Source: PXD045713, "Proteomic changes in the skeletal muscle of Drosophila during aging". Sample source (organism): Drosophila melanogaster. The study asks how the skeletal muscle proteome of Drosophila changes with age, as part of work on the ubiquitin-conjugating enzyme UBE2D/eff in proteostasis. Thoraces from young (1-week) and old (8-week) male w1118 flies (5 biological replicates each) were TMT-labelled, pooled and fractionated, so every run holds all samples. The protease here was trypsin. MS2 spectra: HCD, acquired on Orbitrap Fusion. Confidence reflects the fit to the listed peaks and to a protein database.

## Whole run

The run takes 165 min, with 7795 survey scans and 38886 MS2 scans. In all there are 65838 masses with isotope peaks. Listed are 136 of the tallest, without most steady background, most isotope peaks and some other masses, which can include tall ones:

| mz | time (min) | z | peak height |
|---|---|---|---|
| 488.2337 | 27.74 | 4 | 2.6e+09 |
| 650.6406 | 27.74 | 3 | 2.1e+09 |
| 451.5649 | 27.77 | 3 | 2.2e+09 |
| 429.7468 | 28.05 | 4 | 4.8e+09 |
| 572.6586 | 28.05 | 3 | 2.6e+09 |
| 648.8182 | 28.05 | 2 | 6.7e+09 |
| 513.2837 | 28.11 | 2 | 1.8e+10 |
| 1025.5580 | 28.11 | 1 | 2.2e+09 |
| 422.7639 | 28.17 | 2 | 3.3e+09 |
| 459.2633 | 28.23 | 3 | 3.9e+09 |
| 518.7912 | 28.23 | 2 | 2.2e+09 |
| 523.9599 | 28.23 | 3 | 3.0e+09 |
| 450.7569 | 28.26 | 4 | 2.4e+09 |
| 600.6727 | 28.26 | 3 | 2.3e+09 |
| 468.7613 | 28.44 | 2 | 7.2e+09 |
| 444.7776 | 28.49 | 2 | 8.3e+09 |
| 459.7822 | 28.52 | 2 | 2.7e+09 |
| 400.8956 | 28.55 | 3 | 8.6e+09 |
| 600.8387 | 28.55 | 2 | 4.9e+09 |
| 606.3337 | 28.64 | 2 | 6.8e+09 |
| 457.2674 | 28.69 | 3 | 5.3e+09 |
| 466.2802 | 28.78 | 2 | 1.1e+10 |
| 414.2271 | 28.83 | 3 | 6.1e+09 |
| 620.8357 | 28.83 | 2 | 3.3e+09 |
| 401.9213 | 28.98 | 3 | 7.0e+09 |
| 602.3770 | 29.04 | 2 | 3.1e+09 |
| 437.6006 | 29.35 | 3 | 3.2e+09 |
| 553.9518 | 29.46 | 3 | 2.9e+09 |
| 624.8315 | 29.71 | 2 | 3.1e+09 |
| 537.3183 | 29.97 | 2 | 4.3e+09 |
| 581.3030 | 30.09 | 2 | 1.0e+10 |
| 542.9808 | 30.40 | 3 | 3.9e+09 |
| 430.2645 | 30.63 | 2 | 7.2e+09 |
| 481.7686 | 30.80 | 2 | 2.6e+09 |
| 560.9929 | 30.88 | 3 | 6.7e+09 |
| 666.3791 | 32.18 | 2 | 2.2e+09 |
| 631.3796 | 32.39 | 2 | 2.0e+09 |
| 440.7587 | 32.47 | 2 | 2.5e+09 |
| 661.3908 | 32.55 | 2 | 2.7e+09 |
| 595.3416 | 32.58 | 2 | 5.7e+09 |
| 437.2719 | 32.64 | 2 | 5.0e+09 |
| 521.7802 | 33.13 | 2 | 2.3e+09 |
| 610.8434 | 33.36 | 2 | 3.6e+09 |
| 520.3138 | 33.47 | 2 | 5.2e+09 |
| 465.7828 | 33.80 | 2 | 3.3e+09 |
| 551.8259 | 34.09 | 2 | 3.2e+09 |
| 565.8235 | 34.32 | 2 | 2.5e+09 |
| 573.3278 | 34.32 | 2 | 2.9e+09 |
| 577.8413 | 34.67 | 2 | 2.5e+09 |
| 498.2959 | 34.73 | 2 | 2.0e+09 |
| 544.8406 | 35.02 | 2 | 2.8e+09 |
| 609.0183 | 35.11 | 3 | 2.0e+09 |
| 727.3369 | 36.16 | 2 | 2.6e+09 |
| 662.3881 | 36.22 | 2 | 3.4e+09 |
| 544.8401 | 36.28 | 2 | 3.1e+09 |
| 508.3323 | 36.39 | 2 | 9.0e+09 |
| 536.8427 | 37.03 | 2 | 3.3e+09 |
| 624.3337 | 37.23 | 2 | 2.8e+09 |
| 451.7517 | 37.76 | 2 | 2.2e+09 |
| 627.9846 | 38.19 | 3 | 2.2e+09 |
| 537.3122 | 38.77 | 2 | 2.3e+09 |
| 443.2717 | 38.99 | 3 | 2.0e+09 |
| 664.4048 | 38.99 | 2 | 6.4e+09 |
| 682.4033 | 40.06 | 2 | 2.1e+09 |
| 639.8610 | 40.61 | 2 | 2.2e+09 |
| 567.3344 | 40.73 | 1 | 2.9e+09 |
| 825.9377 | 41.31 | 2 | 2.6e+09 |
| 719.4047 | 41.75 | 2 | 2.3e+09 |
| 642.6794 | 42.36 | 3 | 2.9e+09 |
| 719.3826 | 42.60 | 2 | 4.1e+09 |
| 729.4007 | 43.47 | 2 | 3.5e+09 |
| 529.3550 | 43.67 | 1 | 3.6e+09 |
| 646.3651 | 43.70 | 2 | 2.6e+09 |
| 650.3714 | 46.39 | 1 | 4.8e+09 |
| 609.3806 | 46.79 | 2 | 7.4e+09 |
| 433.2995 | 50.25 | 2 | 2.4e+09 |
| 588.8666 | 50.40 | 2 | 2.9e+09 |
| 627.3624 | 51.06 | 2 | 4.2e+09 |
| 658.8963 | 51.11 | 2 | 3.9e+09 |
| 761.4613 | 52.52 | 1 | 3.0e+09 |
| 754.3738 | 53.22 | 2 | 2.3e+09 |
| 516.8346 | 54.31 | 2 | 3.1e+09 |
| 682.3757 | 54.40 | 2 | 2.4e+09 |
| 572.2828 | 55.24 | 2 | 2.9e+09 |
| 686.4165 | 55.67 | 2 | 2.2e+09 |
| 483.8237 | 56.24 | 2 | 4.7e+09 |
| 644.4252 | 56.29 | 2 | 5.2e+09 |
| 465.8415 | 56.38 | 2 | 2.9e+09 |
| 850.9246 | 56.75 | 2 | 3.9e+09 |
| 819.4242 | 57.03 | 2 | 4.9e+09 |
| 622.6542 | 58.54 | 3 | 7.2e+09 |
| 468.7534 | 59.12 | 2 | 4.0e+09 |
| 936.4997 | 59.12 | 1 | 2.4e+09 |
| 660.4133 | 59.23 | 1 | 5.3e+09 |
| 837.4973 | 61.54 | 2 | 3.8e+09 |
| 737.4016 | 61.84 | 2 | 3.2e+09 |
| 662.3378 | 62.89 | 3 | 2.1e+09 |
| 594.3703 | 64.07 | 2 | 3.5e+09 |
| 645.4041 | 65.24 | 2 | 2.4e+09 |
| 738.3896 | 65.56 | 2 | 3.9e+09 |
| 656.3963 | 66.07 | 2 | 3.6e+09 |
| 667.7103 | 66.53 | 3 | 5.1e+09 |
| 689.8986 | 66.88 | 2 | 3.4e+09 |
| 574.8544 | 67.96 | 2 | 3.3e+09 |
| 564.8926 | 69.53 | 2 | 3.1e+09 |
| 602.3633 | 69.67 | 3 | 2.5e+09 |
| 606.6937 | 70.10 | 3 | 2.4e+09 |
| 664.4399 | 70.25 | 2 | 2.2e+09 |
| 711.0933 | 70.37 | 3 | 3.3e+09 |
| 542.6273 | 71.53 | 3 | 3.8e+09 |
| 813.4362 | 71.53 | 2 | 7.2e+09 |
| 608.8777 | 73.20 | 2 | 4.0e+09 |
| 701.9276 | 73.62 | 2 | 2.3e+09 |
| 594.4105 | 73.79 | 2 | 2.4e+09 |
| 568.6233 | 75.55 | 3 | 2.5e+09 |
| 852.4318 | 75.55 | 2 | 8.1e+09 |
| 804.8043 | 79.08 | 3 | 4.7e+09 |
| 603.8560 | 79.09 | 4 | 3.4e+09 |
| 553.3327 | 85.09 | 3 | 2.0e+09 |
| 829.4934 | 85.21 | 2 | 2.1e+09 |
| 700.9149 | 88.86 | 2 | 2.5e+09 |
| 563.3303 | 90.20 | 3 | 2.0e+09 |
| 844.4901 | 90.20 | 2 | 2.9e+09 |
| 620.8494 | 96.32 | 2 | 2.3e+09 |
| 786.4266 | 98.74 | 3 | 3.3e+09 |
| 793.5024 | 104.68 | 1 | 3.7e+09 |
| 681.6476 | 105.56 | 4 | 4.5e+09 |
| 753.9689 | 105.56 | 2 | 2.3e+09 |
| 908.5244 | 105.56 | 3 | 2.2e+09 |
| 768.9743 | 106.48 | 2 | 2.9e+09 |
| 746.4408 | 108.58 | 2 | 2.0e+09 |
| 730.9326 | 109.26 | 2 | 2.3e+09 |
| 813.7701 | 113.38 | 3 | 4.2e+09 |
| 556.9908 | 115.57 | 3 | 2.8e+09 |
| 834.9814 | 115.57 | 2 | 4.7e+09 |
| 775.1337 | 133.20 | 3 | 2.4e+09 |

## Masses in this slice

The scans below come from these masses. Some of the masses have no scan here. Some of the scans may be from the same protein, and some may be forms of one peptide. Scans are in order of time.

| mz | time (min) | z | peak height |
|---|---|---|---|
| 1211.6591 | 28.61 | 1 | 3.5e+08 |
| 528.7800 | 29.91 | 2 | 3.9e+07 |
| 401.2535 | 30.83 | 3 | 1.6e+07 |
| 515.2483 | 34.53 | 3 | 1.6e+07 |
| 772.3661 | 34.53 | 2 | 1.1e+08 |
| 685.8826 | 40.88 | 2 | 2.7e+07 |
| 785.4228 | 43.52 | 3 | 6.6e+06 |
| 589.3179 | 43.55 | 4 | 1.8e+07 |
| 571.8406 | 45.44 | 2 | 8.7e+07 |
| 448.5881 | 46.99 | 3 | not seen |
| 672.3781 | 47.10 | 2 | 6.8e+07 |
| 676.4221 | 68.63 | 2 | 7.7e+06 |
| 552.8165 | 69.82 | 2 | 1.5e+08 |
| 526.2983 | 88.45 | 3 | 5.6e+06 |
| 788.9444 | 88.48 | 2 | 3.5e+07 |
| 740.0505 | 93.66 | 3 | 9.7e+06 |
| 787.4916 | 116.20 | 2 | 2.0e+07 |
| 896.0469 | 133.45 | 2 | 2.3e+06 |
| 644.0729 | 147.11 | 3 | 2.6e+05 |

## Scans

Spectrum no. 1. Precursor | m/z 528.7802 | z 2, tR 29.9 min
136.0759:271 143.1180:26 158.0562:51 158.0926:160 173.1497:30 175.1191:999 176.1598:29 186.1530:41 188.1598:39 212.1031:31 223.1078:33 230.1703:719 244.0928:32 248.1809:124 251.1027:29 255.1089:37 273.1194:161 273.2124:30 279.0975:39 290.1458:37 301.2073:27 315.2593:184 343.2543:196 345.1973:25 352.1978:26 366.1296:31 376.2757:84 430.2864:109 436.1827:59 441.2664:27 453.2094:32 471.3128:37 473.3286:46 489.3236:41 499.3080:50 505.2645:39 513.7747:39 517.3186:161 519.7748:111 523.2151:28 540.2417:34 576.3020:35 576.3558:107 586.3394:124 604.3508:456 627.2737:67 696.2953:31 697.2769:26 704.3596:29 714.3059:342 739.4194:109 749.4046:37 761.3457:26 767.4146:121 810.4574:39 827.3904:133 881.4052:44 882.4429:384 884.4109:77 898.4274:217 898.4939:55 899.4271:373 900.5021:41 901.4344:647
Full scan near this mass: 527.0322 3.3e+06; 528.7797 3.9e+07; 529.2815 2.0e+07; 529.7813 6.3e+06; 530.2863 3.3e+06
Assignment: [+229.1629]-ISSSYDR (0.50); alternatively [+229.1629]-LSSSYDR (0.50)
Fragment assignments for the leading candidate:
136.0759	imm(Y)
158.0926	y1-17
175.1191	y1
223.1078	int. SY-28
230.1703	tag ion
251.1027	int. SY
273.1194	y2-17
279.0975	int. YD
290.1458	y2
315.2593	a1
343.2543	b1
366.1296	int. SYD
430.2864	b2
436.1827	y3-17
453.2094	y3
489.3236	a3
499.3080	b3-18
517.3186	b3
519.7748	p-18^2
523.2151	y4-17
540.2417	y4
576.3558	a4
586.3394	b4-18
604.3508	b4
627.2737	y5
696.2953	y6-18
697.2769	y6-17
714.3059	y6
739.4194	a5
749.4046	b5-18
767.4146	b5
882.4429	b6

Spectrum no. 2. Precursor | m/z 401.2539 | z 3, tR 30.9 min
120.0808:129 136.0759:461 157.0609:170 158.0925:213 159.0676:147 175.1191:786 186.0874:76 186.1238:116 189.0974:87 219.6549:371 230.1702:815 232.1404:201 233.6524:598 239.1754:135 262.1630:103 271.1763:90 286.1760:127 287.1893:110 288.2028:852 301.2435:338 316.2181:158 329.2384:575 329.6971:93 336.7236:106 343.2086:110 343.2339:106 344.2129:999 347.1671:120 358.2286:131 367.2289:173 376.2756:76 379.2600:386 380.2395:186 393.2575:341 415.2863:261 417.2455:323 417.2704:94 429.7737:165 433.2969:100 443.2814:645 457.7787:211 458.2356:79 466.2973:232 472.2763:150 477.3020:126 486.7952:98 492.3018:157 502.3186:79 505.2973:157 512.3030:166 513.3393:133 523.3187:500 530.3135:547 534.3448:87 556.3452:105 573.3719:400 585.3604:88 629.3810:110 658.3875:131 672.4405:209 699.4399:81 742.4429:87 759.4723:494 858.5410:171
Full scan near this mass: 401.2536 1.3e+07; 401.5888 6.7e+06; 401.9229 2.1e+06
Assignment: [+229.1629]-VVFPLELR (0.95)
Fragment assignments:
120.0808	imm(F)
158.0925	y1-17
175.1191	y1
230.1702	tag ion
271.1763	y2-17
288.2028	y2
301.2435	a1
329.2384	b1
417.2455	y3

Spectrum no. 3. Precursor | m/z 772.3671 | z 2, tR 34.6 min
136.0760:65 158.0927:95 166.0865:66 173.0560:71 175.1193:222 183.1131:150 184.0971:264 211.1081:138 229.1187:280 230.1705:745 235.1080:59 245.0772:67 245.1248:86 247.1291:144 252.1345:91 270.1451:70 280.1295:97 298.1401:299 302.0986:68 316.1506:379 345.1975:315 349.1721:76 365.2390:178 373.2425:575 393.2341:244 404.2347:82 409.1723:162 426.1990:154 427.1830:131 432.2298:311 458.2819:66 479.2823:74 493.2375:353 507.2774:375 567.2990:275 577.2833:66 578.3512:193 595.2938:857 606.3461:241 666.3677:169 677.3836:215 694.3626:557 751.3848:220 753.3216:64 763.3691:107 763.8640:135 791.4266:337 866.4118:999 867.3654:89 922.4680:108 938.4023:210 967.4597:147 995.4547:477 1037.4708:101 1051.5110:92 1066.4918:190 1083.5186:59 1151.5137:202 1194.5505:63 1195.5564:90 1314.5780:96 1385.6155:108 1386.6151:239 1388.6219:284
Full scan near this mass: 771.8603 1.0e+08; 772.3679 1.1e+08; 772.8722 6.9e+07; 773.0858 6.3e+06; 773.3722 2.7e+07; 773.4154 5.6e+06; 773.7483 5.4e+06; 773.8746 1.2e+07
Assignment: [+229.1629]-YNVANMEGSSSR (0.90)
Fragment assignments:
136.0760	imm(Y)
158.0927	y1-17
175.1193	y1
230.1705	tag ion
245.1248	y2-17
365.2390	a1
393.2341	b1
479.2823	a2
493.2375	y5
507.2774	b2
578.3512	a3
606.3461	b3
677.3836	b4
753.3216	y7
763.3691	p-18^2
763.8640	p-17^2
791.4266	b5
867.3654	y8
922.4680	b6
938.4023	y9
1037.4708	y10
1051.5110	b7
1151.5137	y11
1195.5564	b9

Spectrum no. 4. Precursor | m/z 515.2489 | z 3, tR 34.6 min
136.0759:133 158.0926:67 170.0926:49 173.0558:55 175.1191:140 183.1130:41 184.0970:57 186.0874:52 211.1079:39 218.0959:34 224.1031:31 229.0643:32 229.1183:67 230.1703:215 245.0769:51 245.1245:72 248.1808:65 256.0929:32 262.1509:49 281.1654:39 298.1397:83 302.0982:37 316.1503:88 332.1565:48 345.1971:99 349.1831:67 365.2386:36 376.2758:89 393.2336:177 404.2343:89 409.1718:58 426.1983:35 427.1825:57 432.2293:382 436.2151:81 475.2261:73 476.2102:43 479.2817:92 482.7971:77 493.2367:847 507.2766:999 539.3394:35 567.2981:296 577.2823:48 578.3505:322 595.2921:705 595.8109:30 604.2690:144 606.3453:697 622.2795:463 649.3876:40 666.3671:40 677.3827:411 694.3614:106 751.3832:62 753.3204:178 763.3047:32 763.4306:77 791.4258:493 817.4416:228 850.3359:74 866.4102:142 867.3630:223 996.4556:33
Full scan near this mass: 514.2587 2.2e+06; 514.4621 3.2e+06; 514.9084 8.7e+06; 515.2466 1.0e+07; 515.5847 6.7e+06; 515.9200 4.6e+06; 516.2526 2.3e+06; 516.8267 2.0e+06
Same neutral mass as scan 3, in a different charge state and at about the same time. Recurring here: that scan's b2, b3, b4, b5, y1, y5, y7 and y8.
Assignment: [+229.1629]-YNVANMEGSSSR (0.99)
Fragment assignments:
136.0759	imm(Y)
158.0926	y1-17
175.1191	y1
186.0874	int. AN
230.1703	tag ion
245.1245	y2-17
262.1509	y2
332.1565	y3-17
349.1831	y3
365.2386	a1
393.2336	b1
436.2151	y4
475.2261	y5-18
476.2102	y5-17
479.2817	a2
493.2367	y5
507.2766	b2
578.3505	a3
604.2690	y6-18
606.3453	b3
622.2795	y6
649.3876	a4
677.3827	b4
753.3204	y7
763.4306	a5
791.4258	b5
850.3359	y8-17
867.3630	y8

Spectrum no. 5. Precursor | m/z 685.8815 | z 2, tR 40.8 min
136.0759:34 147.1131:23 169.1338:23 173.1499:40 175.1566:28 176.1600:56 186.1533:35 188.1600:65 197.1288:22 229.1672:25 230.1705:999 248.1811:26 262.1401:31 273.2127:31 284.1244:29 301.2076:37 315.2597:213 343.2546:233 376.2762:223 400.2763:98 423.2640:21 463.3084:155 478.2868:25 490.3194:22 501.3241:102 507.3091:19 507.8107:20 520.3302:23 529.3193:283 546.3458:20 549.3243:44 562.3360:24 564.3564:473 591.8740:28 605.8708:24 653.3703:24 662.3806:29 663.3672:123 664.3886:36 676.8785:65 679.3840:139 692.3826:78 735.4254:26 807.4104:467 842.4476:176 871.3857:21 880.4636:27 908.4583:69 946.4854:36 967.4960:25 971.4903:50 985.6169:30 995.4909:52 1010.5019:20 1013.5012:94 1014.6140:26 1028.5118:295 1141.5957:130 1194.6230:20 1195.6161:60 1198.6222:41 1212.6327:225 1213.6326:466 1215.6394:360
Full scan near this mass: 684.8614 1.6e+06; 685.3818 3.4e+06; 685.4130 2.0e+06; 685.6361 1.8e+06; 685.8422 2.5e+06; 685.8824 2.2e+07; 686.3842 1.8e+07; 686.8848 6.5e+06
Assignment: [+229.1629]-LGEYDTSK[+229.1629] (0.99)
Fragment assignments:
136.0759	imm(Y)
230.1705	tag ion
315.2597	a1
343.2546	b1
376.2762	y1
400.2763	b2
463.3084	y2
501.3241	a3
529.3193	b3
546.3458	y3-18
564.3564	y3
664.3886	a4
676.8785	p-18^2
679.3840	y4
692.3826	b4
807.4104	b5
842.4476	y5
880.4636	a6
908.4583	b6
967.4960	a7
971.4903	y6
995.4909	b7
1010.5019	y7-18
1028.5118	y7

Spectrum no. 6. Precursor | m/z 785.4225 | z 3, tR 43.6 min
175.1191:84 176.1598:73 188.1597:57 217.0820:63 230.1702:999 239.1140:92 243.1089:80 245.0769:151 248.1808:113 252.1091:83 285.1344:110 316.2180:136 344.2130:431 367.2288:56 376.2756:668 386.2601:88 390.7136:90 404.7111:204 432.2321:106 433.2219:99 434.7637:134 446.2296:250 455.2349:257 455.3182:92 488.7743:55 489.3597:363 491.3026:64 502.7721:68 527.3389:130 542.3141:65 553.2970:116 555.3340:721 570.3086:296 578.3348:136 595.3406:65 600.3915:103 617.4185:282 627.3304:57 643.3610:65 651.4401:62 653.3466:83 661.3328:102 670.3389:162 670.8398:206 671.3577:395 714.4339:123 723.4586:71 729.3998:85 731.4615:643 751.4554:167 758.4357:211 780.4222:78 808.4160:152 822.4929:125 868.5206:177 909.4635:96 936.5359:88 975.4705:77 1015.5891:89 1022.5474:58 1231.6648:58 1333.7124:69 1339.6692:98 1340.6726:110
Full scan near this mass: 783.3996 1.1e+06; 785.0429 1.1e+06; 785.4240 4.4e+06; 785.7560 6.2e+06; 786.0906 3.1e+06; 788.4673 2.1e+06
Assignment: [+229.1629]-NPETHTLTTDFHNQLK[+229.1629] (0.99)
Fragment assignments:
217.0820	int. TD
230.1702	tag ion
239.1140	int. TH
243.1089	int. NQ
252.1091	int. HN
285.1344	int. FH
316.2180	a1
344.2130	b1
376.2756	y1
404.7111	b5^2
434.7637	y5^2
446.2296	b6-18^2
455.2349	b6^2
489.3597	y2
502.7721	b7-18^2
542.3141	a3
553.2970	b8-18^2
570.3086	b3
600.3915	y3-17
617.4185	y3
643.3610	a4
653.3466	b4-18
661.3328	b10-18^2
670.3389	b10^2
670.8398	b10^2 iso1
671.3577	b4
714.4339	y4-17
731.4615	y4
780.4222	a5
808.4160	b5
868.5206	y5
909.4635	b6
1015.5891	y6
1022.5474	b7
1231.6648	y8
1339.6692	b10
1340.6726	b10 iso1

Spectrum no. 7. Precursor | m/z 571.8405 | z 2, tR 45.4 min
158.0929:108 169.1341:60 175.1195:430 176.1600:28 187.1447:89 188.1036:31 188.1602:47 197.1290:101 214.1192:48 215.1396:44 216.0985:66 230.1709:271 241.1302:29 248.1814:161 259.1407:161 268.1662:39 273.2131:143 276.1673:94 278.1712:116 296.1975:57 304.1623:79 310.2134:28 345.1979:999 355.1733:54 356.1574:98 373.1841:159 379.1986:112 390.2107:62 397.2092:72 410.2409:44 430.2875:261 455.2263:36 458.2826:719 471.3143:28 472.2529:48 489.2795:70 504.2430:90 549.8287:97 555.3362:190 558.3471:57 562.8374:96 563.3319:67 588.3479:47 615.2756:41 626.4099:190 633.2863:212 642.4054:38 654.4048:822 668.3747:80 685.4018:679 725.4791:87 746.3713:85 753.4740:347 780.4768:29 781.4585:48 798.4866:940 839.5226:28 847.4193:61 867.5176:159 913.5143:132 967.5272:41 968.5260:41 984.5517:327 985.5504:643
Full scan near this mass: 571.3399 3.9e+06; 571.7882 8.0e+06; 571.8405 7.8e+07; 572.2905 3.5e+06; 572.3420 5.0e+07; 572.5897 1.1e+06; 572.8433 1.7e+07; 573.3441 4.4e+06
Assignment: [+229.1629]-DLPVVNTR (0.99)
Fragment assignments:
158.0929	y1-17
169.1341	int. PV-28
175.1195	y1
188.1036	int. NT-28
197.1290	int. PV
214.1192	int. VN
216.0985	int. NT
230.1709	tag ion
259.1407	y2-17
276.1673	y2
296.1975	int. PVV
310.2134	int. LPV
345.1979	b1
373.1841	y3-17
390.2107	y3
410.2409	int. PVVN
430.2875	a2
458.2826	b2
472.2529	y4-17
489.2795	y4
555.3362	b3
562.8374	p-18^2
563.3319	p-17^2
588.3479	y5
626.4099	a4
654.4048	b4
668.3747	y6-17
685.4018	y6
725.4791	a5
753.4740	b5
780.4768	y7-18
781.4585	y7-17
798.4866	y7
839.5226	a6
867.5176	b6

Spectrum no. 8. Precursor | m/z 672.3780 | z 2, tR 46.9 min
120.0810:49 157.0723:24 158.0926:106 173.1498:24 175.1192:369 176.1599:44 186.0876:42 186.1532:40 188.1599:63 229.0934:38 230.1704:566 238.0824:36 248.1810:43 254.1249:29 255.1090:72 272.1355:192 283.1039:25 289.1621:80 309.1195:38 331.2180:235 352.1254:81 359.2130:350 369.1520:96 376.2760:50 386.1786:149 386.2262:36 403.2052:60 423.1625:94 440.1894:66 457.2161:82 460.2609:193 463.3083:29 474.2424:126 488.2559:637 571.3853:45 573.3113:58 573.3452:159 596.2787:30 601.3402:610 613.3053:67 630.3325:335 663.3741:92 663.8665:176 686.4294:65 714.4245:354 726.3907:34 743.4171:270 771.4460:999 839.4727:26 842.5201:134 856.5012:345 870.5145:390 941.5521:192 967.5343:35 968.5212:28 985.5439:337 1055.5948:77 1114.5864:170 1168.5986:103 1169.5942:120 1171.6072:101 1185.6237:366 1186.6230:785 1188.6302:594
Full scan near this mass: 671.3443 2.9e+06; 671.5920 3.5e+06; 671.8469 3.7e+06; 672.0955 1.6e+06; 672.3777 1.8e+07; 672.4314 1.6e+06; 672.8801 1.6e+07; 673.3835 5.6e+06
Assignment: [+229.1629]-EELLGVANNR (0.99)
Fragment assignments:
158.0926	y1-17
175.1192	y1
186.0876	int. AN
229.0934	int. NN
230.1704	tag ion
272.1355	y2-17
289.1621	y2
331.2180	a1
359.2130	b1
386.1786	y3-17
403.2052	y3
457.2161	y4-17
460.2609	a2
474.2424	y4
488.2559	b2
573.3113	y5
573.3452	a3
601.3402	b3
613.3053	y6-17
630.3325	y6
663.3741	p-18^2
663.8665	p-17^2
686.4294	a4
714.4245	b4
726.3907	y7-17
743.4171	y7
771.4460	b5
839.4727	y8-17
842.5201	a6
856.5012	y8
870.5145	b6
941.5521	b7
967.5343	y9-18
968.5212	y9-17
985.5439	y9
1055.5948	b8

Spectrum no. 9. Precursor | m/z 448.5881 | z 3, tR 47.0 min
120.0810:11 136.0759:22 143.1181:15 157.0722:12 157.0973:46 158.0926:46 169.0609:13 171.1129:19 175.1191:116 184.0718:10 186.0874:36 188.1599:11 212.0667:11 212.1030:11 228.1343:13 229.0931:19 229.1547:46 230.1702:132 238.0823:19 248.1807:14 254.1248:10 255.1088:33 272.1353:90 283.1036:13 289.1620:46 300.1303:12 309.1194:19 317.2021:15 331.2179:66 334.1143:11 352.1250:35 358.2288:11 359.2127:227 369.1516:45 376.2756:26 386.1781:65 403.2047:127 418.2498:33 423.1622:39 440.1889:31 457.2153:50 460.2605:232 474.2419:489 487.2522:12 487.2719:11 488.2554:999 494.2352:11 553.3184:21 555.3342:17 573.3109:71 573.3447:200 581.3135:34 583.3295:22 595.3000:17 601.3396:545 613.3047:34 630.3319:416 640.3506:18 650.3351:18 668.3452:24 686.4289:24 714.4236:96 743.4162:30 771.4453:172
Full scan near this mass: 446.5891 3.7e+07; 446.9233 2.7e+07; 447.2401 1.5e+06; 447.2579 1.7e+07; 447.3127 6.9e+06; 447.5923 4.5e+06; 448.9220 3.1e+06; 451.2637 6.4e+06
Same neutral mass as scan 8, in a different charge state and at about the same time. Shared peaks include that scan's b5, y1, y2, y3, y4, y5, y6 and y7.
Assignment: [+229.1629]-EELLGVANNR (0.99)
Fragment assignments:
143.1181	int. LG-28
157.0973	int. GV
158.0926	y1-17
171.1129	int. LG
175.1191	y1
186.0874	int. AN
228.1343	int. GVA
229.0931	int. NN
230.1702	tag ion
272.1353	y2-17
289.1620	y2
300.1303	int. ANN
331.2179	a1
359.2127	b1
386.1781	y3-17
403.2047	y3
457.2153	y4-17
460.2605	a2
474.2419	y4
488.2554	b2
573.3109	y5
573.3447	a3
583.3295	b3-18
601.3396	b3
613.3047	y6-17
630.3319	y6
686.4289	a4
714.4236	b4
743.4162	y7
771.4453	b5

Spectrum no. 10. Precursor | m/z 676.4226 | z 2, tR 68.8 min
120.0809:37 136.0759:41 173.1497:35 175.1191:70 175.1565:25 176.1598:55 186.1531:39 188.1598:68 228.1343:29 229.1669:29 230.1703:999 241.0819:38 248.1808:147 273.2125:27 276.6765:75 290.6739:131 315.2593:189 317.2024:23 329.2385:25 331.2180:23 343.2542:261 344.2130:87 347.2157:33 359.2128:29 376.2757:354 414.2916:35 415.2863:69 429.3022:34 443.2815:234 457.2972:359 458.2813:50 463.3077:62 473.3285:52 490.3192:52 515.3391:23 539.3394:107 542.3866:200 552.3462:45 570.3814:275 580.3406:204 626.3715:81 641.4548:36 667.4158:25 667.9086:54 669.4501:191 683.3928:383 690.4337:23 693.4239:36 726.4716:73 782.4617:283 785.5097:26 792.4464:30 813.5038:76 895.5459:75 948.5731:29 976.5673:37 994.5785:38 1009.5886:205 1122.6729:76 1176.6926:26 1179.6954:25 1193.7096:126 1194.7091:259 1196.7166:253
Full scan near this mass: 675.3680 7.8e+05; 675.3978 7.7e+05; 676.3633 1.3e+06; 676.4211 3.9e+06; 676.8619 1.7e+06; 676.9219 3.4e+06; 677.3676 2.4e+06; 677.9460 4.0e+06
Assignment: [+229.1629]-LNIVGSYK[+229.1629] (0.99)
Fragment assignments:
136.0759	imm(Y)
228.1343	int. NI
230.1703	tag ion
315.2593	a1
343.2542	b1
376.2757	y1
429.3022	a2
457.2972	b2
539.3394	y2
542.3866	a3
570.3814	b3
626.3715	y3
641.4548	a4
667.4158	p-18^2
667.9086	p-17^2
669.4501	b4
683.3928	y4
726.4716	b5
782.4617	y5
785.5097	a6
813.5038	b6
895.5459	y6
948.5731	a7
976.5673	b7
1009.5886	y7

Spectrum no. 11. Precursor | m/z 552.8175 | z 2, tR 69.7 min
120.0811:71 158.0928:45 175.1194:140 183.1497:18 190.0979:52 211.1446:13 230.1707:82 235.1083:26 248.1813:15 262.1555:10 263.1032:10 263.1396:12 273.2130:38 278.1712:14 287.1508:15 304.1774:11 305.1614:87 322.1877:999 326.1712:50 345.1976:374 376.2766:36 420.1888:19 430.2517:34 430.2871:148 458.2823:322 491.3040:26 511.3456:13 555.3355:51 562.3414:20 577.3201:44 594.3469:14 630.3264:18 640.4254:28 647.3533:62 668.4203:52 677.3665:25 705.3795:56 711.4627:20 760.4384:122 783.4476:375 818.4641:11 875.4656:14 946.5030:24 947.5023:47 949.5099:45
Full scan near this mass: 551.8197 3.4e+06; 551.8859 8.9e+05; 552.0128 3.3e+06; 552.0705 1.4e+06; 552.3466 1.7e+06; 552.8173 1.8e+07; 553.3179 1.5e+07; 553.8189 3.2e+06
Assignment: [+229.1629]-DIPIDFR (0.99)
Fragment assignments:
120.0811	imm(F)
158.0928	y1-17
175.1194	y1
183.1497	int. IP-28
211.1446	int. IP
230.1707	tag ion
235.1083	int. DF-28
263.1032	int. DF
304.1774	y2-18
305.1614	y2-17
322.1877	y2
326.1712	int. PID
345.1976	b1
420.1888	y3-17
430.2871	a2
458.2823	b2
555.3355	b3
630.3264	y5-17
640.4254	a4
647.3533	y5
668.4203	b4
760.4384	y6
783.4476	b5

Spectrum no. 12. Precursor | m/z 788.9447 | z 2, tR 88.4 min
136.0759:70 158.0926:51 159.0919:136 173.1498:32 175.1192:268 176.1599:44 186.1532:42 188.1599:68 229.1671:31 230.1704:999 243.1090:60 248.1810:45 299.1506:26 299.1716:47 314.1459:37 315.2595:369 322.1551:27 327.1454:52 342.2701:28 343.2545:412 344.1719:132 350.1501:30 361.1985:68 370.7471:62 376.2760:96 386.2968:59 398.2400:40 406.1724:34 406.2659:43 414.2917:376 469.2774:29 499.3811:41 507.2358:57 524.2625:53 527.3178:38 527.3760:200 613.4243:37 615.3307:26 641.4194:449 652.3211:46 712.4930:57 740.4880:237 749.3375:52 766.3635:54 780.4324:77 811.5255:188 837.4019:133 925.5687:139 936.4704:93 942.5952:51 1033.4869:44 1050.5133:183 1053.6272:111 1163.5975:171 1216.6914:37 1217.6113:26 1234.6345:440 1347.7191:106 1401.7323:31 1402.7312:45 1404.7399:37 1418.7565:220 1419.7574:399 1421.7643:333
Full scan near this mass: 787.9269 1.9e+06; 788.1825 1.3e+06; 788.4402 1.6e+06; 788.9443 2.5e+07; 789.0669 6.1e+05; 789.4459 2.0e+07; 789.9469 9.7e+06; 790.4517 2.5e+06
Assignment: [+229.1629]-IALNVANQYWR (0.99)
Fragment assignments:
136.0759	imm(Y)
158.0926	y1-17
159.0919	imm(W)
175.1192	y1
230.1704	tag ion
243.1090	int. NQ
299.1716	int. ALN
314.1459	int. ANQ
315.2595	a1
322.1551	int. YW-28
343.2545	b1
344.1719	y2-17
350.1501	int. YW
361.1985	y2
386.2968	a2
398.2400	int. ALNV
406.1724	int. NQY
414.2917	b2
499.3811	a3
507.2358	y3-17
524.2625	y3
527.3760	b3
613.4243	a4
641.4194	b4
652.3211	y4
712.4930	a5
740.4880	b5
749.3375	y5-17
766.3635	y5
780.4324	p-17^2
811.5255	b6
837.4019	y6
925.5687	b7
936.4704	y7
1033.4869	y8-17
1050.5133	y8
1053.6272	b8
1163.5975	y9
1216.6914	b9
1217.6113	y10-17
1234.6345	y10

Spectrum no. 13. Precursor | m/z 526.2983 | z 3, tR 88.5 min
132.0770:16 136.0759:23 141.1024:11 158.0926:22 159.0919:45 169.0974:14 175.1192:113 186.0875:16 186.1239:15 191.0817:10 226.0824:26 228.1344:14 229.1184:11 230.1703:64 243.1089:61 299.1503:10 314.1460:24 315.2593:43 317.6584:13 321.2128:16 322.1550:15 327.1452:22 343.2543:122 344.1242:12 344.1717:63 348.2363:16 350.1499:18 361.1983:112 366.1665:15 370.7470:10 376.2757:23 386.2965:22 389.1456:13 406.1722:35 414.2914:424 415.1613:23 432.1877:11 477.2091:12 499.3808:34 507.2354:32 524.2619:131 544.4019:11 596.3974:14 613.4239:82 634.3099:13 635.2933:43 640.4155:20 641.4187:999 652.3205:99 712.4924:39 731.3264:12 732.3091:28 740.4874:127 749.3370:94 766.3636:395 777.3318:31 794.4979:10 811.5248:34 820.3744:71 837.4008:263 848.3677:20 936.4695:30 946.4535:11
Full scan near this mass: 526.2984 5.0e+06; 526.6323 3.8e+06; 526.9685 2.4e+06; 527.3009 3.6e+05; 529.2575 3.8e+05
Same neutral mass as scan 12, in a different charge state and at about the same time. The peaks in common include scan 12's b6, y1, y2, y3, y4, y5, y6 and y7.
Assignment: [+229.1629]-IALNVANQYWR (0.99)
Fragment assignments:
136.0759	imm(Y)
158.0926	y1-17
159.0919	imm(W)
175.1192	y1
186.0875	int. AN
228.1344	int. LN
230.1703	tag ion
243.1089	int. NQ
314.1460	int. ANQ
315.2593	a1
322.1550	int. YW-28
343.2543	b1
344.1717	y2-17
350.1499	int. YW
361.1983	y2
386.2965	a2
406.1722	int. NQY
414.2914	b2
477.2091	int. ANQY
499.3808	a3
507.2354	y3-17
524.2619	y3
613.4239	a4
634.3099	y4-18
635.2933	y4-17
641.4187	b4
652.3205	y4
712.4924	a5
740.4874	b5
749.3370	y5-17
766.3636	y5
794.4979	b6-17
811.5248	b6
820.3744	y6-17
837.4008	y6
936.4695	y7

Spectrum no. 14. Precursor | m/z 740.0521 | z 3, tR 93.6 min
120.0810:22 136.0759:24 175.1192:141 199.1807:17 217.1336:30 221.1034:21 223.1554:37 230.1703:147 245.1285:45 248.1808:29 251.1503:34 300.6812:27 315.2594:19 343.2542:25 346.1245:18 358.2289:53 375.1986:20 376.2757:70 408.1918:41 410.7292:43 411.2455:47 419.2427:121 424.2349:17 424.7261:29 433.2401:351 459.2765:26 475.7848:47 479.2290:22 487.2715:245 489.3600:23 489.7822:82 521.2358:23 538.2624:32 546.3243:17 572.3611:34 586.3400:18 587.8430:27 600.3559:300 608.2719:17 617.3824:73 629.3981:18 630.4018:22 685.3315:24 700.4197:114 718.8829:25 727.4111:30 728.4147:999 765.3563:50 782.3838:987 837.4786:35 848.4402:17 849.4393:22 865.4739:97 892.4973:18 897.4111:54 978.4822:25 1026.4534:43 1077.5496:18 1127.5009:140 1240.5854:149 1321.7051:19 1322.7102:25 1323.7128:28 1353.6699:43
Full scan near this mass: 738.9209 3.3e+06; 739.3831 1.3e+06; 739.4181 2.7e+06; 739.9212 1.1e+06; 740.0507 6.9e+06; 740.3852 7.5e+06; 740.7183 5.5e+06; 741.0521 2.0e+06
Assignment: [+229.1629]-QELQHLLTEDPFYAER (0.99)
Fragment assignments:
120.0810	imm(F)
136.0759	imm(Y)
175.1192	y1
217.1336	int. PF-28
223.1554	int. HL-28
230.1703	tag ion
245.1285	int. PF
251.1503	int. HL
346.1245	int. TED
358.2289	b1
375.1986	y3
408.1918	int. PFY
424.2349	b5-18^2
424.7261	b5-17^2
433.2401	b5^2
459.2765	a2
479.2290	int. PFYA
487.2715	b2
489.7822	b6^2
521.2358	y4-17
538.2624	y4
546.3243	b7^2
572.3611	a3
587.8430	b8-18^2
600.3559	b3
608.2719	int. PFYAE
685.3315	y5
700.4197	a4
718.8829	b10^2
728.4147	b4
765.3563	y6-17
782.3838	y6
837.4786	a5
848.4402	b5-17
865.4739	b5
897.4111	y7
1026.4534	y8
1127.5009	y9
1240.5854	y10
1353.6699	y11

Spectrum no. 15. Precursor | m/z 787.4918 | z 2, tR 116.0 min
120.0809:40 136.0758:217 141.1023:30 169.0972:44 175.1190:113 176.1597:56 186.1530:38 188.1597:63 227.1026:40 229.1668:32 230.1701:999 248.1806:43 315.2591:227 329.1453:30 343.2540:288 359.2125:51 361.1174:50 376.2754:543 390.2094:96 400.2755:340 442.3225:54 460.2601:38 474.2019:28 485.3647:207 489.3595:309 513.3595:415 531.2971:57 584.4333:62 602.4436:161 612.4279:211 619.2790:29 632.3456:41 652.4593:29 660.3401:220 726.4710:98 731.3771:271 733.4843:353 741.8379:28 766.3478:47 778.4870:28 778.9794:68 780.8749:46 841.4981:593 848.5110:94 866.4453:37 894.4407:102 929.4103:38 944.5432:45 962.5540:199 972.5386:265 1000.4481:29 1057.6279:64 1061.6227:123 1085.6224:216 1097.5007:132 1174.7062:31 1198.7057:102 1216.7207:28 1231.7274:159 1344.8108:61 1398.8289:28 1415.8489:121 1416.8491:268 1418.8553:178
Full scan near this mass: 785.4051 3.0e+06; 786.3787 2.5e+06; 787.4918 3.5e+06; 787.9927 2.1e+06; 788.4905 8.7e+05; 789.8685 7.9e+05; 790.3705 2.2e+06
Assignment: [+229.1629]-LGLVNDMLLK[+229.1629] (0.99)
Fragment assignments:
230.1701	tag ion
315.2591	a1
329.1453	int. VND
343.2540	b1
361.1174	int. NDM
376.2754	y1
400.2755	b2
474.2019	int. NDML
485.3647	a3
489.3595	y2
513.3595	b3
584.4333	y3-18
602.4436	y3
612.4279	b4
726.4710	b5
733.4843	y4
778.4870	p-18^2
778.9794	p-17^2
841.4981	b6
848.5110	y5
944.5432	y6-18
962.5540	y6
972.5386	b7
1057.6279	a8
1061.6227	y7
1085.6224	b8
1174.7062	y8
1198.7057	b9
1231.7274	y9

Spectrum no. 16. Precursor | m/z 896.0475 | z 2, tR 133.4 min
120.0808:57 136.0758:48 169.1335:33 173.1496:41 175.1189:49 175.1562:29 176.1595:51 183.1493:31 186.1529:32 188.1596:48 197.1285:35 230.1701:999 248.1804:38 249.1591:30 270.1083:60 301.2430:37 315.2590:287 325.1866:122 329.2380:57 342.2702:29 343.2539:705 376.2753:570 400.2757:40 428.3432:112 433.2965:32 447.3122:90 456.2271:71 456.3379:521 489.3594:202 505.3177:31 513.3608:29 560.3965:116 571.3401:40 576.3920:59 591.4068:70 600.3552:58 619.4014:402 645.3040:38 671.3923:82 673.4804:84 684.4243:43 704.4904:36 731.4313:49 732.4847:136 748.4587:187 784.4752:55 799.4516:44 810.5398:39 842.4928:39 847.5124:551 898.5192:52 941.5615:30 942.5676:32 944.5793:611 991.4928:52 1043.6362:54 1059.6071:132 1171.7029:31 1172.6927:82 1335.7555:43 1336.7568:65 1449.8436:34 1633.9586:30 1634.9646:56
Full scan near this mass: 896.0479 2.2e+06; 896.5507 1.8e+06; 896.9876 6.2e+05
Assignment: [+229.1629]-LIYIDPVQMIK[+229.1629] (0.99)
Fragment assignments:
136.0758	imm(Y)
169.1335	int. PV-28
197.1285	int. PV
230.1701	tag ion
315.2590	a1
325.1866	int. PVQ
343.2539	b1
376.2753	y1
428.3432	a2
456.2271	int. PVQM
456.3379	b2
489.3594	y2
591.4068	a3
619.4014	b3
704.4904	a4
731.4313	y4-17
732.4847	b4
748.4587	y4
847.5124	b5
1043.6362	b7
1059.6071	y7
1171.7029	b8
1172.6927	y8
1335.7555	y9
1336.7568	y9 iso1

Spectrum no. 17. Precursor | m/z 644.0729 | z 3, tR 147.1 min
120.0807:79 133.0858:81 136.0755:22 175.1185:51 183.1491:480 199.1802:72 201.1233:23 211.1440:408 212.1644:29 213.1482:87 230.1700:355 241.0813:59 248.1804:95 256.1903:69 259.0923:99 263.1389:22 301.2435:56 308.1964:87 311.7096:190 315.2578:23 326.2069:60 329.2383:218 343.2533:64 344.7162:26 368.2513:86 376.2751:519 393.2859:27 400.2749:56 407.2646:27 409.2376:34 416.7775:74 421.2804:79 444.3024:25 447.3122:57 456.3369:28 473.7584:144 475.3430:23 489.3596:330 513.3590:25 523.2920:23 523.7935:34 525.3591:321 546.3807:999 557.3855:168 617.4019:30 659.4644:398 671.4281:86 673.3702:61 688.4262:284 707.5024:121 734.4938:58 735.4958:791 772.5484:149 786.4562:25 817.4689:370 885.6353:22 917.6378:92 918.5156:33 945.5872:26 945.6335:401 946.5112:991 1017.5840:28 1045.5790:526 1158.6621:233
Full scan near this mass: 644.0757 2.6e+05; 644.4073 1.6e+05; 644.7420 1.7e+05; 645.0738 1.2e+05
Assignment: [+229.1629]-LTLMEEVLLLGLK[+229.1629] (0.99)
Fragment assignments:
230.1700	tag ion
241.0813	int. EE-18
259.0923	int. EE
315.2578	a1
343.2533	b1
376.2751	y1
444.3024	b2
489.3596	y2
546.3807	y3
557.3855	b3
659.4644	y4
688.4262	b4
772.5484	y5
817.4689	b5
885.6353	y6
918.5156	a6
946.5112	b6
1017.5840	a7
1045.5790	b7
1158.6621	b8

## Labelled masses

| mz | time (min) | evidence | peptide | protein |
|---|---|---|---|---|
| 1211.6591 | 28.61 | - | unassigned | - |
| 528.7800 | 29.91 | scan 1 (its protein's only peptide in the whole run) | [+229.1629]-ISSSYDR (I or L uncertain) | Serine-threonine kinase receptor-associated protein (A1Z7Y4) (rests on one peptide) |
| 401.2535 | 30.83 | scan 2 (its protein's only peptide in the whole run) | [+229.1629]-VVFPLELR | Usp12-46 (rests on one peptide) |
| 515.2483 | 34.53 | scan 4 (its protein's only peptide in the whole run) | [+229.1629]-YNVANMEGSSSR | Pur-alpha (rests on one peptide) |
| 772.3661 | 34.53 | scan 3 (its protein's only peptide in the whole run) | [+229.1629]-YNVANMEGSSSR | Pur-alpha (rests on one peptide) |
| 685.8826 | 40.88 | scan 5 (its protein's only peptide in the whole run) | [+229.1629]-LGEYDTSK[+229.1629] | Sp7 (rests on one peptide) |
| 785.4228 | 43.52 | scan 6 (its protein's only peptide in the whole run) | [+229.1629]-NPETHTLTTDFHNQLK[+229.1629] | Cyp12b2 (rests on one peptide) |
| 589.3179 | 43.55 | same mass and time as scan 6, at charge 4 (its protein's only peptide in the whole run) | [+229.1629]-NPETHTLTTDFHNQLK[+229.1629] | Cyp12b2 (rests on one peptide) |
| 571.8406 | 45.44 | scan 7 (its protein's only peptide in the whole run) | [+229.1629]-DLPVVNTR | Multiplexin, isoform R (M9ND55) (rests on one peptide) |
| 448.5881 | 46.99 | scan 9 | [+229.1629]-EELLGVANNR | Fit1 |
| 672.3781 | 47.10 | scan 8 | [+229.1629]-EELLGVANNR | Fit1 |
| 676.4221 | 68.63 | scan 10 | [+229.1629]-LNIVGSYK[+229.1629] | Jhbp13 |
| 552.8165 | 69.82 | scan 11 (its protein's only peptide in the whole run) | [+229.1629]-DIPIDFR | RE51958p (Q86NS1) (rests on one peptide) |
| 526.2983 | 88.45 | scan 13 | [+229.1629]-IALNVANQYWR | Jhbp13 |
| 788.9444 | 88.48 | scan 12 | [+229.1629]-IALNVANQYWR | Jhbp13 |
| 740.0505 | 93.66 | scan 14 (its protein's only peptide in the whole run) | [+229.1629]-QELQHLLTEDPFYAER | Arp10 (rests on one peptide) |
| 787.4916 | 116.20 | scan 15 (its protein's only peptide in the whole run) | [+229.1629]-LGLVNDMLLK[+229.1629] | Serine protease K12H4.7 (Q9VS02) (rests on one peptide) |
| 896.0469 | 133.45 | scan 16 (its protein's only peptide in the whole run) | [+229.1629]-LIYIDPVQMIK[+229.1629] | Pdk1 (rests on one peptide) |
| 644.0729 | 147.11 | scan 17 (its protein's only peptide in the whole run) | [+229.1629]-LTLMEEVLLLGLK[+229.1629] | sau (rests on one peptide) |

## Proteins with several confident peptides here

- Scans 10, 12 and 13: 2 peptides of GH20621p (Jhbp13, Q9VK12). These scans cover residues 124-131 and 203-213 of its 250 residues.